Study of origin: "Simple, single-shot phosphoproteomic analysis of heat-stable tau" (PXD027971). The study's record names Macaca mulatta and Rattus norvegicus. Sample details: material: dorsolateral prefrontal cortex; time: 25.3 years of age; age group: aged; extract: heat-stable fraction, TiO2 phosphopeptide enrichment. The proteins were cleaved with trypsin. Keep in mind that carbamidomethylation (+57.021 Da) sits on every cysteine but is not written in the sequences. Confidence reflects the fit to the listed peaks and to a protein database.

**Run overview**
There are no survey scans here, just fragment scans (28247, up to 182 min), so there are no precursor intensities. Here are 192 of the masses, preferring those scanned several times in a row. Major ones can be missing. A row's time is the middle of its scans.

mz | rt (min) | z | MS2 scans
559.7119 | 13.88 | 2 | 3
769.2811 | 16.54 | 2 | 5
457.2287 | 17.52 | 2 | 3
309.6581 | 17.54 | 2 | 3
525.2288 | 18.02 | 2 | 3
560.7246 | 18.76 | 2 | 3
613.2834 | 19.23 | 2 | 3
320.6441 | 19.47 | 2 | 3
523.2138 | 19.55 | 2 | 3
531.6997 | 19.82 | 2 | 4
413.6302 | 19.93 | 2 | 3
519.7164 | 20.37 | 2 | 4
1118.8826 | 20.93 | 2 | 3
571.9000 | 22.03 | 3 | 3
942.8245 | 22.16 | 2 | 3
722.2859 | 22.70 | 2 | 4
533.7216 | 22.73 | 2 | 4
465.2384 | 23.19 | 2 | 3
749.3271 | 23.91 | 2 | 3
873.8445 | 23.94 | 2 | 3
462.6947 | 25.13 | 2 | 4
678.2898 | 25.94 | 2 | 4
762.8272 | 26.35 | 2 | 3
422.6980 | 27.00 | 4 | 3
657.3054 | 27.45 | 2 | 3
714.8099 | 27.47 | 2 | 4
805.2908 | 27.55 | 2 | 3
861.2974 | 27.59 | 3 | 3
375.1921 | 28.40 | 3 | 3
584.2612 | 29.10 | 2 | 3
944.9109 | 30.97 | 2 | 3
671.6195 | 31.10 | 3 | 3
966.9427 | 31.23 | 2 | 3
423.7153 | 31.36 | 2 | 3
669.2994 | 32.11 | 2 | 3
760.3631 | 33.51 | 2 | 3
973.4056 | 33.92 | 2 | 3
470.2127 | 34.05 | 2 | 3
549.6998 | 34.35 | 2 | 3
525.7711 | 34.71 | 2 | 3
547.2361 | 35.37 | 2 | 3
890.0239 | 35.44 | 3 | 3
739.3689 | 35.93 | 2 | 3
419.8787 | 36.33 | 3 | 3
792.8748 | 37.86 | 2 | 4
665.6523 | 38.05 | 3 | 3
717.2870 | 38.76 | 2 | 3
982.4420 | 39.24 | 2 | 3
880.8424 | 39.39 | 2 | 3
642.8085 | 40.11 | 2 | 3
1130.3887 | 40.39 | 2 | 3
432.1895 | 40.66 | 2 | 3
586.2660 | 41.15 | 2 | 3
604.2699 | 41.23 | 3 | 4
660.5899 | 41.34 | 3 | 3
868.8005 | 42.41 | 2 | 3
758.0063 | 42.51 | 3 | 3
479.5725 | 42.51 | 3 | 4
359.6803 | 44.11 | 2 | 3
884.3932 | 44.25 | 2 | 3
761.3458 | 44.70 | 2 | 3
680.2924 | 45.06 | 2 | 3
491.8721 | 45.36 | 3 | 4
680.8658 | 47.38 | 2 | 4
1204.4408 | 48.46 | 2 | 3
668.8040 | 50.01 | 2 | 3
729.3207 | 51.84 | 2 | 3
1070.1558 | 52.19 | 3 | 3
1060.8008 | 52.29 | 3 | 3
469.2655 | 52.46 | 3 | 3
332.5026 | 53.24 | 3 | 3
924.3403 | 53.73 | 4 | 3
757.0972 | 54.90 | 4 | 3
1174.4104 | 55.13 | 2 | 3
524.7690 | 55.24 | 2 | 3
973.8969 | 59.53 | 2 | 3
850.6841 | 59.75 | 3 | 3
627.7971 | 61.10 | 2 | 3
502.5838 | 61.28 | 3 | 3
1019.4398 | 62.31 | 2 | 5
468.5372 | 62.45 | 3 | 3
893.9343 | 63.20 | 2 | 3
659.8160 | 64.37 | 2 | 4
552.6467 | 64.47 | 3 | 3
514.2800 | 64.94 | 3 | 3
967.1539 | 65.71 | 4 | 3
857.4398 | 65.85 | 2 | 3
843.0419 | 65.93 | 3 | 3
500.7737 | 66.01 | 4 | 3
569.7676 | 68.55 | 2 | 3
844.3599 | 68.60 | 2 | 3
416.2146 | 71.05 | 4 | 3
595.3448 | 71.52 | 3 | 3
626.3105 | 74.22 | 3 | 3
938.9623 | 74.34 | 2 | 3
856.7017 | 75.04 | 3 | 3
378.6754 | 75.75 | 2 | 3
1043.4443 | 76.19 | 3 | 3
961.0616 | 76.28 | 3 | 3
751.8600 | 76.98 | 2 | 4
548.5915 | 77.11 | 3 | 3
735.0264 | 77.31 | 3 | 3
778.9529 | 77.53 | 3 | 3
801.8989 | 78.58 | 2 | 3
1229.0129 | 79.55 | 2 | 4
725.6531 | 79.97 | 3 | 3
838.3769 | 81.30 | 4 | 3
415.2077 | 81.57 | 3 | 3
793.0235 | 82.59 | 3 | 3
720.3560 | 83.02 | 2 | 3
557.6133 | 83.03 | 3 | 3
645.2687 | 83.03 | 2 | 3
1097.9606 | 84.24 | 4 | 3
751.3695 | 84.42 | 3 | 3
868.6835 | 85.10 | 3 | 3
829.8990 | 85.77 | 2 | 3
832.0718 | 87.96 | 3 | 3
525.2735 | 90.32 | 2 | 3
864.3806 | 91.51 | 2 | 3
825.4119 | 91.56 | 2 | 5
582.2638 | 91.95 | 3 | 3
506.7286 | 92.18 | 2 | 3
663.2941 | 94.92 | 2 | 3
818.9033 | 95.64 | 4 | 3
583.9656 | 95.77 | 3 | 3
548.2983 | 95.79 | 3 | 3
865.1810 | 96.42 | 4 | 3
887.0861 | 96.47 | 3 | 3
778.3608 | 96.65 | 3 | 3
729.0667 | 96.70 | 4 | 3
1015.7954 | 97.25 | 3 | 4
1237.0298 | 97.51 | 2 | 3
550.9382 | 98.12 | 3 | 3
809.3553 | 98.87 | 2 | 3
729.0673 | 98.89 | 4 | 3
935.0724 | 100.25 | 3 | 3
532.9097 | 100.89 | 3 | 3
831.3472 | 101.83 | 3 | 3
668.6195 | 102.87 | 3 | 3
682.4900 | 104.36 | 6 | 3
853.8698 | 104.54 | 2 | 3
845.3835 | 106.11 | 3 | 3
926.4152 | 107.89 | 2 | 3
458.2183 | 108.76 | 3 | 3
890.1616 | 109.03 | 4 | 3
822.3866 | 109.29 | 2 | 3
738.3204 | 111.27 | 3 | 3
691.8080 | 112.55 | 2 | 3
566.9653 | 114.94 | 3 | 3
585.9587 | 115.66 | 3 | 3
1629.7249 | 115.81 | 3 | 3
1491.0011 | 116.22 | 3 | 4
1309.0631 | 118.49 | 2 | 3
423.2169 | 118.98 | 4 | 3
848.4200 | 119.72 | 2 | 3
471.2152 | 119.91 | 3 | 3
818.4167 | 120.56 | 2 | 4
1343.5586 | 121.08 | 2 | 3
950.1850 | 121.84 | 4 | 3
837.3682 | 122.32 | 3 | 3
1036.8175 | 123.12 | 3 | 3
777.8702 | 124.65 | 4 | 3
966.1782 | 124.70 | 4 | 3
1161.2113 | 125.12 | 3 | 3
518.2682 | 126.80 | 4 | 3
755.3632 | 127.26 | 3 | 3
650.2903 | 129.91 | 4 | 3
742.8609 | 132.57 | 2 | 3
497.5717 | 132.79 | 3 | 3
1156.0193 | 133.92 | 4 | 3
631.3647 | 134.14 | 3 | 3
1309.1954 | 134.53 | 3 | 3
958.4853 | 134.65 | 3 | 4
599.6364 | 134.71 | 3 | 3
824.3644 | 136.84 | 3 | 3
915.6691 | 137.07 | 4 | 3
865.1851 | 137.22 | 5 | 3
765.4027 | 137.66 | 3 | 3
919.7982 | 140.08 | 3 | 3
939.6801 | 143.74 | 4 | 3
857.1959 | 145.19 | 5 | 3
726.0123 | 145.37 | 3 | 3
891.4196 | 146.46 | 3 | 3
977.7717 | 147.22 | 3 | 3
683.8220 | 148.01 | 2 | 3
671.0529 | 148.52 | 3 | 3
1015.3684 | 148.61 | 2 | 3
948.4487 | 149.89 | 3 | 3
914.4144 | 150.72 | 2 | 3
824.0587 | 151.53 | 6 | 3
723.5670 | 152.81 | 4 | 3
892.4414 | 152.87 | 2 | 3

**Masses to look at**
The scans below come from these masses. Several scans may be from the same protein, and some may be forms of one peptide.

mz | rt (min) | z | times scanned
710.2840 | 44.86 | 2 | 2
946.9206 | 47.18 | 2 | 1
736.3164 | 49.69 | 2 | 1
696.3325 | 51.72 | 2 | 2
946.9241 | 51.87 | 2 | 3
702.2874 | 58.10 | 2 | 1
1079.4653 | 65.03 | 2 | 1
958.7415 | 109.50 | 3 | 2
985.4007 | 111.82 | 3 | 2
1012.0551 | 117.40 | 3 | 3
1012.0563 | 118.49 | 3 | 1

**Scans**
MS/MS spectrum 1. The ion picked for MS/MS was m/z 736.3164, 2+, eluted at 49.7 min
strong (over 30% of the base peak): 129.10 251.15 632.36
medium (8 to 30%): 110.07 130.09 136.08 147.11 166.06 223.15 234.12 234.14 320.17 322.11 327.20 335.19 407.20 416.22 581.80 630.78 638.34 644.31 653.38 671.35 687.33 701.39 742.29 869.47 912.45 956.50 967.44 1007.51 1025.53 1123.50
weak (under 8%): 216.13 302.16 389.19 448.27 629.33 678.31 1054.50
Explained peaks: 147.11 y(1)+ | 234.14 y(2)+ | 335.19 y(3)+ | 448.27 y(4)+ | 632.36 y(6)+ | 967.44 y(9)+ | 251.15 b(2)+ | 129.10 y(1)-H2O+ | 130.09 y(1)-NH3+ | 216.13 y(2)-H2O+ | 701.39 y(7)-H3PO4+ | 869.47 y(9)-H3PO4+ | 956.50 y(10)-H3PO4+ | 1123.50 y(11)-H3PO4+ | 630.78 y(12)-H3PO4++ | 320.17 b(3)-H3PO4+ | 407.20 b(4)-H3PO4+ | 742.29 b(7)-H3PO4+ | 223.15 a(2)+ | 687.33 p-H3PO4++ | 110.07 Imm-H
Top candidate: LHS[Phospho]SPAS[Phospho]PSLTSK - strong, 90% / LHSS[Phospho]PAS[Phospho]PSLTSK - very weak, 10%
The site of the modification is ambiguous.

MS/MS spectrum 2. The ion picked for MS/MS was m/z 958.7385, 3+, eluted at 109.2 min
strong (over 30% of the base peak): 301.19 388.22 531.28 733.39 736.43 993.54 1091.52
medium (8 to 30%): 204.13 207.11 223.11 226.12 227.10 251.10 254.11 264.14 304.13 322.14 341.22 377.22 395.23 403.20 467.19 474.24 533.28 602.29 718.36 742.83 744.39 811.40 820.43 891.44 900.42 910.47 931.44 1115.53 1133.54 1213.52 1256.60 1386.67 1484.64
Explained peaks: 204.13 y(2)+ | 301.19 y(3)+ | 388.22 y(4)+ | 733.39 y(7)+ | 820.43 y(8)+ | 1133.54 y(11)+ | 1484.64 y(14)+ | 742.83 y(14)++ | 322.14 b(3)+ | 931.44 y(9)-H2O+ | 1115.53 y(11)-H2O+ | 1386.67 y(14)-H3PO4+ | 304.13 b(3)-H2O+ | 467.19 b(4)-H2O+ | 207.11 a(2)+ | 223.11 int(YS-CO) | 251.10 int(YS) | 395.23 int(PPLS)
Top candidate: AYSYVASSS[Phospho]PPLSPSS[Phospho]PSESPTFSPGK - very weak, 25% / AYSYVASSSPPLS[Phospho]PSS[Phospho]PSESPTFSPGK - very weak, 15% / AYSYVAS[Phospho]SSPPLSPSS[Phospho]PSESPTFSPGK - very weak, 10% / AYSYVASS[Phospho]SPPLSPSS[Phospho]PSESPTFSPGK - very weak, 10%
The site of the modification is ambiguous.

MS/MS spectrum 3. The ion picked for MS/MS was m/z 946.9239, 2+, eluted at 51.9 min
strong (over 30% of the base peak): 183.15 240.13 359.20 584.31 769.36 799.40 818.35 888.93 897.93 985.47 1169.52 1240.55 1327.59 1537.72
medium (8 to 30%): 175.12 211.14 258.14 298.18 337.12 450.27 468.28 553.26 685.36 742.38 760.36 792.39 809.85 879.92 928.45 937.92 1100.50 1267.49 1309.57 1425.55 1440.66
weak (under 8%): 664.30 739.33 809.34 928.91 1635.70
Explained peaks: 175.12 y(1)+ | 359.20 y(3)+ | 584.31 y(5)+ | 685.36 y(6)+ | 742.38 y(7)+ | 799.40 y(8)+ | 928.45 y(9)+ | 985.47 y(10)+ | 1100.50 y(11)+ | 1267.49 y(12)+ | 1425.55 y(14)+ | 1635.70 y(16)+ | 818.35 y(16)++ | 258.14 b(2)+ | 468.28 b(4)+ | 1169.52 y(12)-H3PO4+ | 1240.55 y(13)-H3PO4+ | 1327.59 y(14)-H3PO4+ | 664.30 y(14)-H3PO4++ | 1440.66 y(15)-H3PO4+ | 1537.72 y(16)-H3PO4+ | 769.36 y(16)-H3PO4++ | 809.34 y(16)-H2O++ | 240.13 b(2)-H2O+ | 450.27 b(4)-H2O+ | 897.93 p-H3PO4++ | 937.92 p-H2O++ | 183.15 int(PL-CO) | 211.14 int(PL) | 298.18 int(PLS) | 809.85 y(16)-H2O++ isotope
Top candidate: EKPLSAS[Phospho]DGEGGTPQPSR - very strong, 99%

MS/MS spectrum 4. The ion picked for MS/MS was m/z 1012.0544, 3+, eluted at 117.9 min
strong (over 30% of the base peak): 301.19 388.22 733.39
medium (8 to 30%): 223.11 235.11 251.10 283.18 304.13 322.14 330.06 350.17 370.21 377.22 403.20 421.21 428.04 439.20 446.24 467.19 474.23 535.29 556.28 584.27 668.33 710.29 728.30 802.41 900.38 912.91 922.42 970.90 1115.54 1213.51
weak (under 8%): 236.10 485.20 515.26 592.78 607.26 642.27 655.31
Explained peaks: 301.19 y(3)+ | 388.22 y(4)+ | 535.29 y(5)+ | 733.39 y(7)+ | 900.38 y(8)+ | 1213.51 y(11)+ | 607.26 y(11)++ | 235.11 b(2)+ | 322.14 b(3)+ | 485.20 b(4)+ | 584.27 b(5)+ | 655.31 b(6)+ | 283.18 y(3)-H2O+ | 370.21 y(4)-H2O+ | 802.41 y(8)-H3PO4+ | 1115.54 y(11)-H3PO4+ | 970.90 y(18)-H3PO4++ | 304.13 b(3)-H2O+ | 467.19 b(4)-H2O+ | 556.28 a(5)+ | 223.11 int(YS-CO) | 251.10 int(YS) | 350.17 int(SYV) | 421.21 int(SYVA)
Top candidate: AYSYVASSS[Phospho]PPLS[Phospho]PS[Phospho]SPSES[Phospho]PTFSPGK - very weak, 30% / AYSYVASS[Phospho]S[Phospho]PPLS[Phospho]PSSPSES[Phospho]PTFSPGK - very weak, 15% / AYSYVASSS[Phospho]PPLSPS[Phospho]S[Phospho]PSES[Phospho]PTFSPGK - very weak, 15% / AYSYVASS[Phospho]SPPLS[Phospho]PS[Phospho]SPSES[Phospho]PTFSPGK - very weak, 10%
The site of the modification is ambiguous.

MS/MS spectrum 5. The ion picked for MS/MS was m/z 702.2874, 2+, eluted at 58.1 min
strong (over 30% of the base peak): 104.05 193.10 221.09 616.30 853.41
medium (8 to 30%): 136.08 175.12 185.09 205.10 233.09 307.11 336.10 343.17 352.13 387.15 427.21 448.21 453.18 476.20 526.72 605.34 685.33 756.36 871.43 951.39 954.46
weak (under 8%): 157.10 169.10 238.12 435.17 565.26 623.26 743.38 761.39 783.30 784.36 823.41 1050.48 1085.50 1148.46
Explained peaks: 175.12 y(1)+ | 448.21 y(4)+ | 616.30 y(6)+ | 783.30 y(7)+ | 951.39 y(9)+ | 476.20 y(9)++ | 526.72 y(10)++ | 221.09 b(2)+ | 352.13 b(3)+ | 453.18 b(4)+ | 685.33 y(7)-H3PO4+ | 343.17 y(7)-H3PO4++ | 756.36 y(8)-H3PO4+ | 853.41 y(9)-H3PO4+ | 427.21 y(9)-H3PO4++ | 954.46 y(10)-H3PO4+ | 1085.50 y(11)-H3PO4+ | 435.17 b(4)-H2O+ | 193.10 a(2)+ | 169.10 int(PA) | 205.10 int(MT-CO) | 233.09 int(MT) | 336.10 int(PAS[Phospho]) | 104.05 Imm-M | 136.08 Imm-Y
Top candidate: GYMTPAS[Phospho]PAGSER - very strong, 99%

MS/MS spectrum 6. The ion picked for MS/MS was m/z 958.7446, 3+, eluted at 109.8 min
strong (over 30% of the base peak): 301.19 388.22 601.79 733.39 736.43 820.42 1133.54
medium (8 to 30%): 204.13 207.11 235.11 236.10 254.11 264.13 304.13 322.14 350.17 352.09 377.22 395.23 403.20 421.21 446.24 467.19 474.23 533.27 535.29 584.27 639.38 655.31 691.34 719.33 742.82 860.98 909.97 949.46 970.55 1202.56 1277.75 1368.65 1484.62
Explained peaks: 204.13 y(2)+ | 301.19 y(3)+ | 388.22 y(4)+ | 535.29 y(5)+ | 733.39 y(7)+ | 820.42 y(8)+ | 949.46 y(9)+ | 1133.54 y(11)+ | 1484.62 y(14)+ | 742.82 y(14)++ | 235.11 b(2)+ | 322.14 b(3)+ | 584.27 b(5)+ | 655.31 b(6)+ | 1202.56 y(12)-H3PO4+ | 601.79 y(12)-H3PO4++ | 304.13 b(3)-H2O+ | 467.19 b(4)-H2O+ | 207.11 a(2)+ | 350.17 int(SYV) | 352.09 int(SS[Phospho]P) | 395.23 int(PPLS) | 421.21 int(SYVA)
Top candidate: AYSYVASSS[Phospho]PPLSPSS[Phospho]PSESPTFSPGK - weak, 45% / AYSYVASSSPPLS[Phospho]PSS[Phospho]PSESPTFSPGK - very weak, 30% / AYSYVASS[Phospho]SPPLSPSS[Phospho]PSESPTFSPGK - very weak, 15% / AYSYVAS[Phospho]SSPPLSPSS[Phospho]PSESPTFSPGK - very weak, 5%
The site of the modification is ambiguous.

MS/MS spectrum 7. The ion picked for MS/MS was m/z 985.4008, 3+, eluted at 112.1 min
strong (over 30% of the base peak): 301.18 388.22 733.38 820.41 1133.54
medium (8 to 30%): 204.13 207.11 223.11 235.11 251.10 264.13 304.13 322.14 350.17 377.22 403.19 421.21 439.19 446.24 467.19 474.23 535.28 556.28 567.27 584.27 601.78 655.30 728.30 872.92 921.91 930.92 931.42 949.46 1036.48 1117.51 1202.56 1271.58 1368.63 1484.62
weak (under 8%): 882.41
Explained peaks: 204.13 y(2)+ | 301.18 y(3)+ | 388.22 y(4)+ | 535.28 y(5)+ | 733.38 y(7)+ | 820.41 y(8)+ | 949.46 y(9)+ | 1036.48 y(10)+ | 1133.54 y(11)+ | 567.27 y(11)++ | 1484.62 y(14)+ | 235.11 b(2)+ | 322.14 b(3)+ | 584.27 b(5)+ | 655.30 b(6)+ | 1202.56 y(12)-H3PO4+ | 601.78 y(12)-H3PO4++ | 930.92 y(18)-H3PO4++ | 304.13 b(3)-H2O+ | 467.19 b(4)-H2O+ | 207.11 a(2)+ | 223.11 int(YS-CO) | 251.10 int(YS) | 350.17 int(SYV) | 421.21 int(SYVA) | 931.42 y(18)-H3PO4++ isotope
Top candidate: AYSYVASSS[Phospho]PPLS[Phospho]PSS[Phospho]PSESPTFSPGK - moderate, 65% / AYSYVASS[Phospho]SPPLS[Phospho]PSS[Phospho]PSESPTFSPGK - very weak, 15% / AYSYVAS[Phospho]SSPPLS[Phospho]PSS[Phospho]PSESPTFSPGK - very weak, 15%
The site of the modification is ambiguous.

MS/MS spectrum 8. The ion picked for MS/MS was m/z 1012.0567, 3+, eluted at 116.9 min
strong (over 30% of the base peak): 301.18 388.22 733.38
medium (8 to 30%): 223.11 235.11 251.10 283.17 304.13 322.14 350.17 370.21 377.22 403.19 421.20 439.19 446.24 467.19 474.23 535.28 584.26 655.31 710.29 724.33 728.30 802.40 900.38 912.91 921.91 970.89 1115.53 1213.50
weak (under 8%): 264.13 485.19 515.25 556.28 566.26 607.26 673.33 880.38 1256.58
Explained peaks: 301.18 y(3)+ | 388.22 y(4)+ | 535.28 y(5)+ | 733.38 y(7)+ | 900.38 y(8)+ | 1213.50 y(11)+ | 607.26 y(11)++ | 235.11 b(2)+ | 322.14 b(3)+ | 584.26 b(5)+ | 655.31 b(6)+ | 283.17 y(3)-H2O+ | 370.21 y(4)-H2O+ | 802.40 y(8)-H3PO4+ | 1115.53 y(11)-H3PO4+ | 970.89 y(18)-H3PO4++ | 304.13 b(3)-H2O+ | 467.19 b(4)-H2O+ | 566.26 b(5)-H2O+ | 724.33 b(7)-H2O+ | 223.11 int(YS-CO) | 251.10 int(YS) | 350.17 int(SYV) | 421.20 int(SYVA)
Top candidate: AYSYVASSS[Phospho]PPLS[Phospho]PS[Phospho]SPSES[Phospho]PTFSPGK - very weak, 30% / AYSYVASS[Phospho]SPPLS[Phospho]PSS[Phospho]PSES[Phospho]PTFSPGK - very weak, 25% / AYSYVASS[Phospho]S[Phospho]PPLS[Phospho]PSSPSES[Phospho]PTFSPGK - very weak, 10% / AYSYVASS[Phospho]SPPLS[Phospho]PS[Phospho]SPSES[Phospho]PTFSPGK - very weak, 5%
The site of the modification is ambiguous.

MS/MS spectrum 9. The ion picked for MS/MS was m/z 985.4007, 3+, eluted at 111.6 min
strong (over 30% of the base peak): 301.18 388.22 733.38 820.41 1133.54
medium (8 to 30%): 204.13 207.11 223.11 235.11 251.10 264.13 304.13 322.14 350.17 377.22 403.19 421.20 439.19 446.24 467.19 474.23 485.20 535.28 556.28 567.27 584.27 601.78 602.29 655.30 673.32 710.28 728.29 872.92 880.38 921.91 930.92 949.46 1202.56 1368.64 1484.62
Explained peaks: 204.13 y(2)+ | 301.18 y(3)+ | 388.22 y(4)+ | 535.28 y(5)+ | 733.38 y(7)+ | 820.41 y(8)+ | 949.46 y(9)+ | 1133.54 y(11)+ | 567.27 y(11)++ | 1484.62 y(14)+ | 235.11 b(2)+ | 322.14 b(3)+ | 485.20 b(4)+ | 584.27 b(5)+ | 655.30 b(6)+ | 1202.56 y(12)-H3PO4+ | 601.78 y(12)-H3PO4++ | 930.92 y(18)-H3PO4++ | 304.13 b(3)-H2O+ | 467.19 b(4)-H2O+ | 207.11 a(2)+ | 556.28 a(5)+ | 223.11 int(YS-CO) | 251.10 int(YS) | 350.17 int(SYV) | 421.20 int(SYVA) | 602.29 y(12)-H3PO4++ isotope
Top candidate: AYSYVASSS[Phospho]PPLS[Phospho]PSS[Phospho]PSESPTFSPGK - moderate, 65% / AYSYVASS[Phospho]SPPLS[Phospho]PSS[Phospho]PSESPTFSPGK - very weak, 15% / AYSYVAS[Phospho]SSPPLS[Phospho]PSS[Phospho]PSESPTFSPGK - very weak, 15%
The site of the modification is ambiguous.

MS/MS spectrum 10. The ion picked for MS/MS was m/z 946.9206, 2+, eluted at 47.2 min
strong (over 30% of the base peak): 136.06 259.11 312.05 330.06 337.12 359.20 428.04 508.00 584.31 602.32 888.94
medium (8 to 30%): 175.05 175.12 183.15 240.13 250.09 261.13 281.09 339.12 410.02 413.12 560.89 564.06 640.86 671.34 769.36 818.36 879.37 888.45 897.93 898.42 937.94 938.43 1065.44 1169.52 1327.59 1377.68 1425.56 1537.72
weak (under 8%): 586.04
Same precursor as scan 3, but 5 min earlier. A modification may sit on another residue here, which would move the fragments between the two sites. The peaks in common include scan 3's y(1)+, y(3)+, y(5)+, y(14)+ and y(16)++.
Explained peaks: 175.12 y(1)+ | 359.20 y(3)+ | 584.31 y(5)+ | 879.37 y(8)+ | 1065.44 y(10)+ | 1425.56 y(14)+ | 818.36 y(16)++ | 1169.52 y(12)-H3PO4+ | 1327.59 y(14)-H3PO4+ | 1537.72 y(16)-H3PO4+ | 769.36 y(16)-H3PO4++ | 240.13 b(2)-H2O+ | 897.93 p-H3PO4++
Top candidate: EKPLSASDGEGGT[Phospho]PQPSR - strong, 90%

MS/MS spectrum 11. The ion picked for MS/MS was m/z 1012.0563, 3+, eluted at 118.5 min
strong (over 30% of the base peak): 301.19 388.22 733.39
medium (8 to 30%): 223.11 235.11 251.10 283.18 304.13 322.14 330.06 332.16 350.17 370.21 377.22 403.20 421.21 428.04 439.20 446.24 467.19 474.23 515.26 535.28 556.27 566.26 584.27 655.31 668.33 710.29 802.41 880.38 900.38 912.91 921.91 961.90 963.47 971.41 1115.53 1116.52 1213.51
Explained peaks: 301.19 y(3)+ | 388.22 y(4)+ | 535.28 y(5)+ | 733.39 y(7)+ | 900.38 y(8)+ | 1213.51 y(11)+ | 235.11 b(2)+ | 322.14 b(3)+ | 584.27 b(5)+ | 655.31 b(6)+ | 283.18 y(3)-H2O+ | 370.21 y(4)-H2O+ | 802.41 y(8)-H3PO4+ | 1115.53 y(11)-H3PO4+ | 304.13 b(3)-H2O+ | 467.19 b(4)-H2O+ | 566.26 b(5)-H2O+ | 556.27 a(5)+ | 223.11 int(YS-CO) | 251.10 int(YS) | 332.16 int(FSP) | 350.17 int(SYV) | 421.21 int(SYVA)
Top candidate: AYSYVASSS[Phospho]PPLS[Phospho]PSS[Phospho]PSES[Phospho]PTFSPGK - weak, 40% / AYSYVASS[Phospho]SPPLS[Phospho]PSS[Phospho]PSES[Phospho]PTFSPGK - very weak, 10% / AYSYVASSS[Phospho]PPLS[Phospho]PS[Phospho]SPSES[Phospho]PTFSPGK - very weak, 10% / AYSYVAS[Phospho]SSPPLS[Phospho]PSS[Phospho]PSES[Phospho]PTFSPGK - very weak, 5%
The site of the modification is ambiguous.

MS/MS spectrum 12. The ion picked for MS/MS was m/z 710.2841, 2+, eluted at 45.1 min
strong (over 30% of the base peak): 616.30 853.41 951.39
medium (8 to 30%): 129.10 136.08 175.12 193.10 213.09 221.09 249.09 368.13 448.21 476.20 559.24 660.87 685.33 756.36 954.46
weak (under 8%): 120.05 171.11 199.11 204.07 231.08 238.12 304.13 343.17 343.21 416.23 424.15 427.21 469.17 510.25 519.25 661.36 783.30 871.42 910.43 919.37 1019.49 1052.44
Relative to scan 5, this peptide measures about 15.99 Da heavier. Recurring here: that scan's b(2)+, y(1)+, y(4)+, y(6)+, y(7)+, y(9)+ and y(9)++. Moved by the same mass: that scan's b(3)+ to 368.13, b(4)+ to 469.17.
Explained peaks: 175.12 y(1)+ | 448.21 y(4)+ | 519.25 y(5)+ | 616.30 y(6)+ | 783.30 y(7)+ | 951.39 y(9)+ | 476.20 y(9)++ | 1052.44 y(10)+ | 221.09 b(2)+ | 368.13 b(3)+ | 469.17 b(4)+ | 685.33 y(7)-H3PO4+ | 343.17 y(7)-H3PO4++ | 756.36 y(8)-H3PO4+ | 853.41 y(9)-H3PO4+ | 427.21 y(9)-H3PO4++ | 954.46 y(10)-H3PO4+ | 304.13 b(3)-CH4SO+ | 193.10 a(2)+ | 171.11 int(TP-CO) | 199.11 int(TP) | 231.08 int(M[Oxidation]T-H2O) | 249.09 int(M[Oxidation]T) | 136.08 Imm-Y
Top candidate: GYM[Oxidation]TPAS[Phospho]PAGSER - very strong, 99%

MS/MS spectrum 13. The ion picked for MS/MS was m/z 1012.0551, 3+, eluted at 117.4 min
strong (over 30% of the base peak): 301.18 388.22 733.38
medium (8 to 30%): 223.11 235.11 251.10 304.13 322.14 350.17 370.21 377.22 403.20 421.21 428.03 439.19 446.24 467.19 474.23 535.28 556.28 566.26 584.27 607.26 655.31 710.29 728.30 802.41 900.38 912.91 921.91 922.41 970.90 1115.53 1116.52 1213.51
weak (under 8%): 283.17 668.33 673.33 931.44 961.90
Explained peaks: 301.18 y(3)+ | 388.22 y(4)+ | 535.28 y(5)+ | 733.38 y(7)+ | 900.38 y(8)+ | 1213.51 y(11)+ | 607.26 y(11)++ | 235.11 b(2)+ | 322.14 b(3)+ | 584.27 b(5)+ | 655.31 b(6)+ | 283.17 y(3)-H2O+ | 370.21 y(4)-H2O+ | 802.41 y(8)-H3PO4+ | 931.44 y(9)-H3PO4+ | 1115.53 y(11)-H3PO4+ | 970.90 y(18)-H3PO4++ | 304.13 b(3)-H2O+ | 467.19 b(4)-H2O+ | 566.26 b(5)-H2O+ | 223.11 int(YS-CO) | 251.10 int(YS) | 350.17 int(SYV) | 421.21 int(SYVA)
Top candidate: AYSYVASSS[Phospho]PPLS[Phospho]PS[Phospho]SPSES[Phospho]PTFSPGK - very weak, 30% / AYSYVASSS[Phospho]PPLSPS[Phospho]S[Phospho]PSES[Phospho]PTFSPGK - very weak, 15% / AYSYVASS[Phospho]S[Phospho]PPLS[Phospho]PSSPSES[Phospho]PTFSPGK - very weak, 15% / AYSYVASS[Phospho]SPPLS[Phospho]PS[Phospho]SPSES[Phospho]PTFSPGK - very weak, 10%
The site of the modification is ambiguous.

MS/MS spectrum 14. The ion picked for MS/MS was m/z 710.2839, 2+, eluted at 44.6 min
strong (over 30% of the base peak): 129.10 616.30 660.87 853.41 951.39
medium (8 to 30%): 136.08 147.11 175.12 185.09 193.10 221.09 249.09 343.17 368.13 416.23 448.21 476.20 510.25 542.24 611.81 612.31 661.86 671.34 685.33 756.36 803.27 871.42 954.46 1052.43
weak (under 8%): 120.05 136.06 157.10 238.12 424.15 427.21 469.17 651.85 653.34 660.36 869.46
Same precursor as scan 12. Shared peaks include that scan's b(3)+, b(4)+, y(1)+, y(4)+, y(6)+, y(9)+, y(9)++ and y(10)+.
Explained peaks: 175.12 y(1)+ | 448.21 y(4)+ | 616.30 y(6)+ | 951.39 y(9)+ | 476.20 y(9)++ | 1052.43 y(10)+ | 221.09 b(2)+ | 368.13 b(3)+ | 469.17 b(4)+ | 685.33 y(7)-H3PO4+ | 343.17 y(7)-H3PO4++ | 756.36 y(8)-H3PO4+ | 853.41 y(9)-H3PO4+ | 427.21 y(9)-H3PO4++ | 954.46 y(10)-H3PO4+ | 193.10 a(2)+ | 249.09 int(M[Oxidation]T) | 136.08 Imm-Y
Top candidate: GYM[Oxidation]TPAS[Phospho]PAGSER - very strong, 99%

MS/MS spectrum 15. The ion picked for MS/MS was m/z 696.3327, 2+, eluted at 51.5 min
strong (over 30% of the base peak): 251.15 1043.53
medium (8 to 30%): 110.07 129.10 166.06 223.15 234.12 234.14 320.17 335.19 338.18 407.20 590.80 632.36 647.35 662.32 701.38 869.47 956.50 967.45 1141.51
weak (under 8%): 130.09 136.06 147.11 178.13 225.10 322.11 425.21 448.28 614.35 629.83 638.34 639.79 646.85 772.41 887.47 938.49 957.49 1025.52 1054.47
Relative to scan 1, the neutral mass is about 79.97 Da lighter. Recurring here: scan 1's b(2)+, y(1)+, y(2)+, y(3)+, y(4)+, y(6)+ and y(9)+.
Explained peaks: 147.11 y(1)+ | 234.14 y(2)+ | 335.19 y(3)+ | 448.28 y(4)+ | 632.36 y(6)+ | 967.45 y(9)+ | 1054.47 y(10)+ | 1141.51 y(11)+ | 639.79 y(12)++ | 251.15 b(2)+ | 338.18 b(3)+ | 425.21 b(4)+ | 129.10 y(1)-H2O+ | 130.09 y(1)-NH3+ | 614.35 y(6)-H2O+ | 701.38 y(7)-H3PO4+ | 772.41 y(8)-H3PO4+ | 869.47 y(9)-H3PO4+ | 956.50 y(10)-H3PO4+ | 1043.53 y(11)-H3PO4+ | 590.80 y(12)-H3PO4++ | 320.17 b(3)-H2O+ | 407.20 b(4)-H2O+ | 662.32 b(7)-H3PO4+ | 223.15 a(2)+ | 225.10 int(HS) | 110.07 Imm-H
Top candidate: LHSSPAS[Phospho]PSLTSK - very strong, 98%

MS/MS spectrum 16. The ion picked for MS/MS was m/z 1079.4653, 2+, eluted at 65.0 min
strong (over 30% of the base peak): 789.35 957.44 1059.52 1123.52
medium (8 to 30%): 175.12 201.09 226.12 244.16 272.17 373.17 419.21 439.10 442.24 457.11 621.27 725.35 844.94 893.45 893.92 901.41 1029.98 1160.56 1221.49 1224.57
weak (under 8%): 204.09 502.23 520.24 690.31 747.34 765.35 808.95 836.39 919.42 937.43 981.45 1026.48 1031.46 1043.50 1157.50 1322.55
Explained peaks: 175.12 y(1)+ | 272.17 y(2)+ | 419.21 y(3)+ | 621.27 y(5)+ | 789.35 y(7)+ | 957.44 y(9)+ | 1221.49 y(11)+ | 1322.55 y(12)+ | 373.17 b(4)+ | 520.24 b(5)+ | 937.43 b(9)+ | 725.35 y(7)-CH4SO+ | 893.45 y(9)-CH4SO+ | 1123.52 y(11)-H3PO4+ | 1157.50 y(11)-CH4SO+ | 1224.57 y(12)-H3PO4+ | 226.12 b(3)-H2O+ | 502.23 b(5)-H2O+ | 690.31 b(7)-H2O+ | 919.42 b(9)-H2O+ | 201.09 int(AE)
Top candidate: ATAEFSTQTPS[Phospho]PAPASDM[Oxidation]PR - very strong, 99%

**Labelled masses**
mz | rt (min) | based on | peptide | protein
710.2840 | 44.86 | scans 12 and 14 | GYM[Oxidation]TPAS[Phospho]PAGSER | BSN
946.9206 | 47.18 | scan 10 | EKPLSASDGEGGT[Phospho]PQPSR | BSN
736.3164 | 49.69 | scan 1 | LHS[Phospho]SPAS[Phospho]PSLTSK (site uncertain) | BSN
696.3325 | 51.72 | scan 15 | LHSSPAS[Phospho]PSLTSK | BSN
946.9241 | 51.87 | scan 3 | EKPLSAS[Phospho]DGEGGTPQPSR | BSN
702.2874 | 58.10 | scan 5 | GYMTPAS[Phospho]PAGSER | BSN
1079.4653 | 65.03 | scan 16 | ATAEFSTQTPS[Phospho]PAPASDM[Oxidation]PR | BSN
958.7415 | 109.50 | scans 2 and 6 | AYSYVASSS[Phospho]PPLSPSS[Phospho]PSESPTFSPGK (site uncertain) | BSN
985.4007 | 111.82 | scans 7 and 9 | AYSYVASSS[Phospho]PPLS[Phospho]PSS[Phospho]PSESPTFSPGK (site uncertain) | BSN
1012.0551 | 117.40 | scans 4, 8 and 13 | AYSYVASSS[Phospho]PPLS[Phospho]PS[Phospho]SPSES[Phospho]PTFSPGK (only a guess) | BSN, if the peptide is right
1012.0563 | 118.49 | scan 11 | AYSYVASSS[Phospho]PPLS[Phospho]PSS[Phospho]PSES[Phospho]PTFSPGK (only a guess) | BSN, if the peptide is right

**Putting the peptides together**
- Scans 1, 3, 5, 6, 7, 9, 10, 12, 14, 15 and 16: 5 peptides of Bassoon presynaptic cytomatrix protein (BSN, F7G7A7). These scans cover residues 1136-1148, 1176-1188, 1231-1275 and 1280-1299 of its 3722 residues. Scans 2, 4, 8, 11 and 13 may belong here too.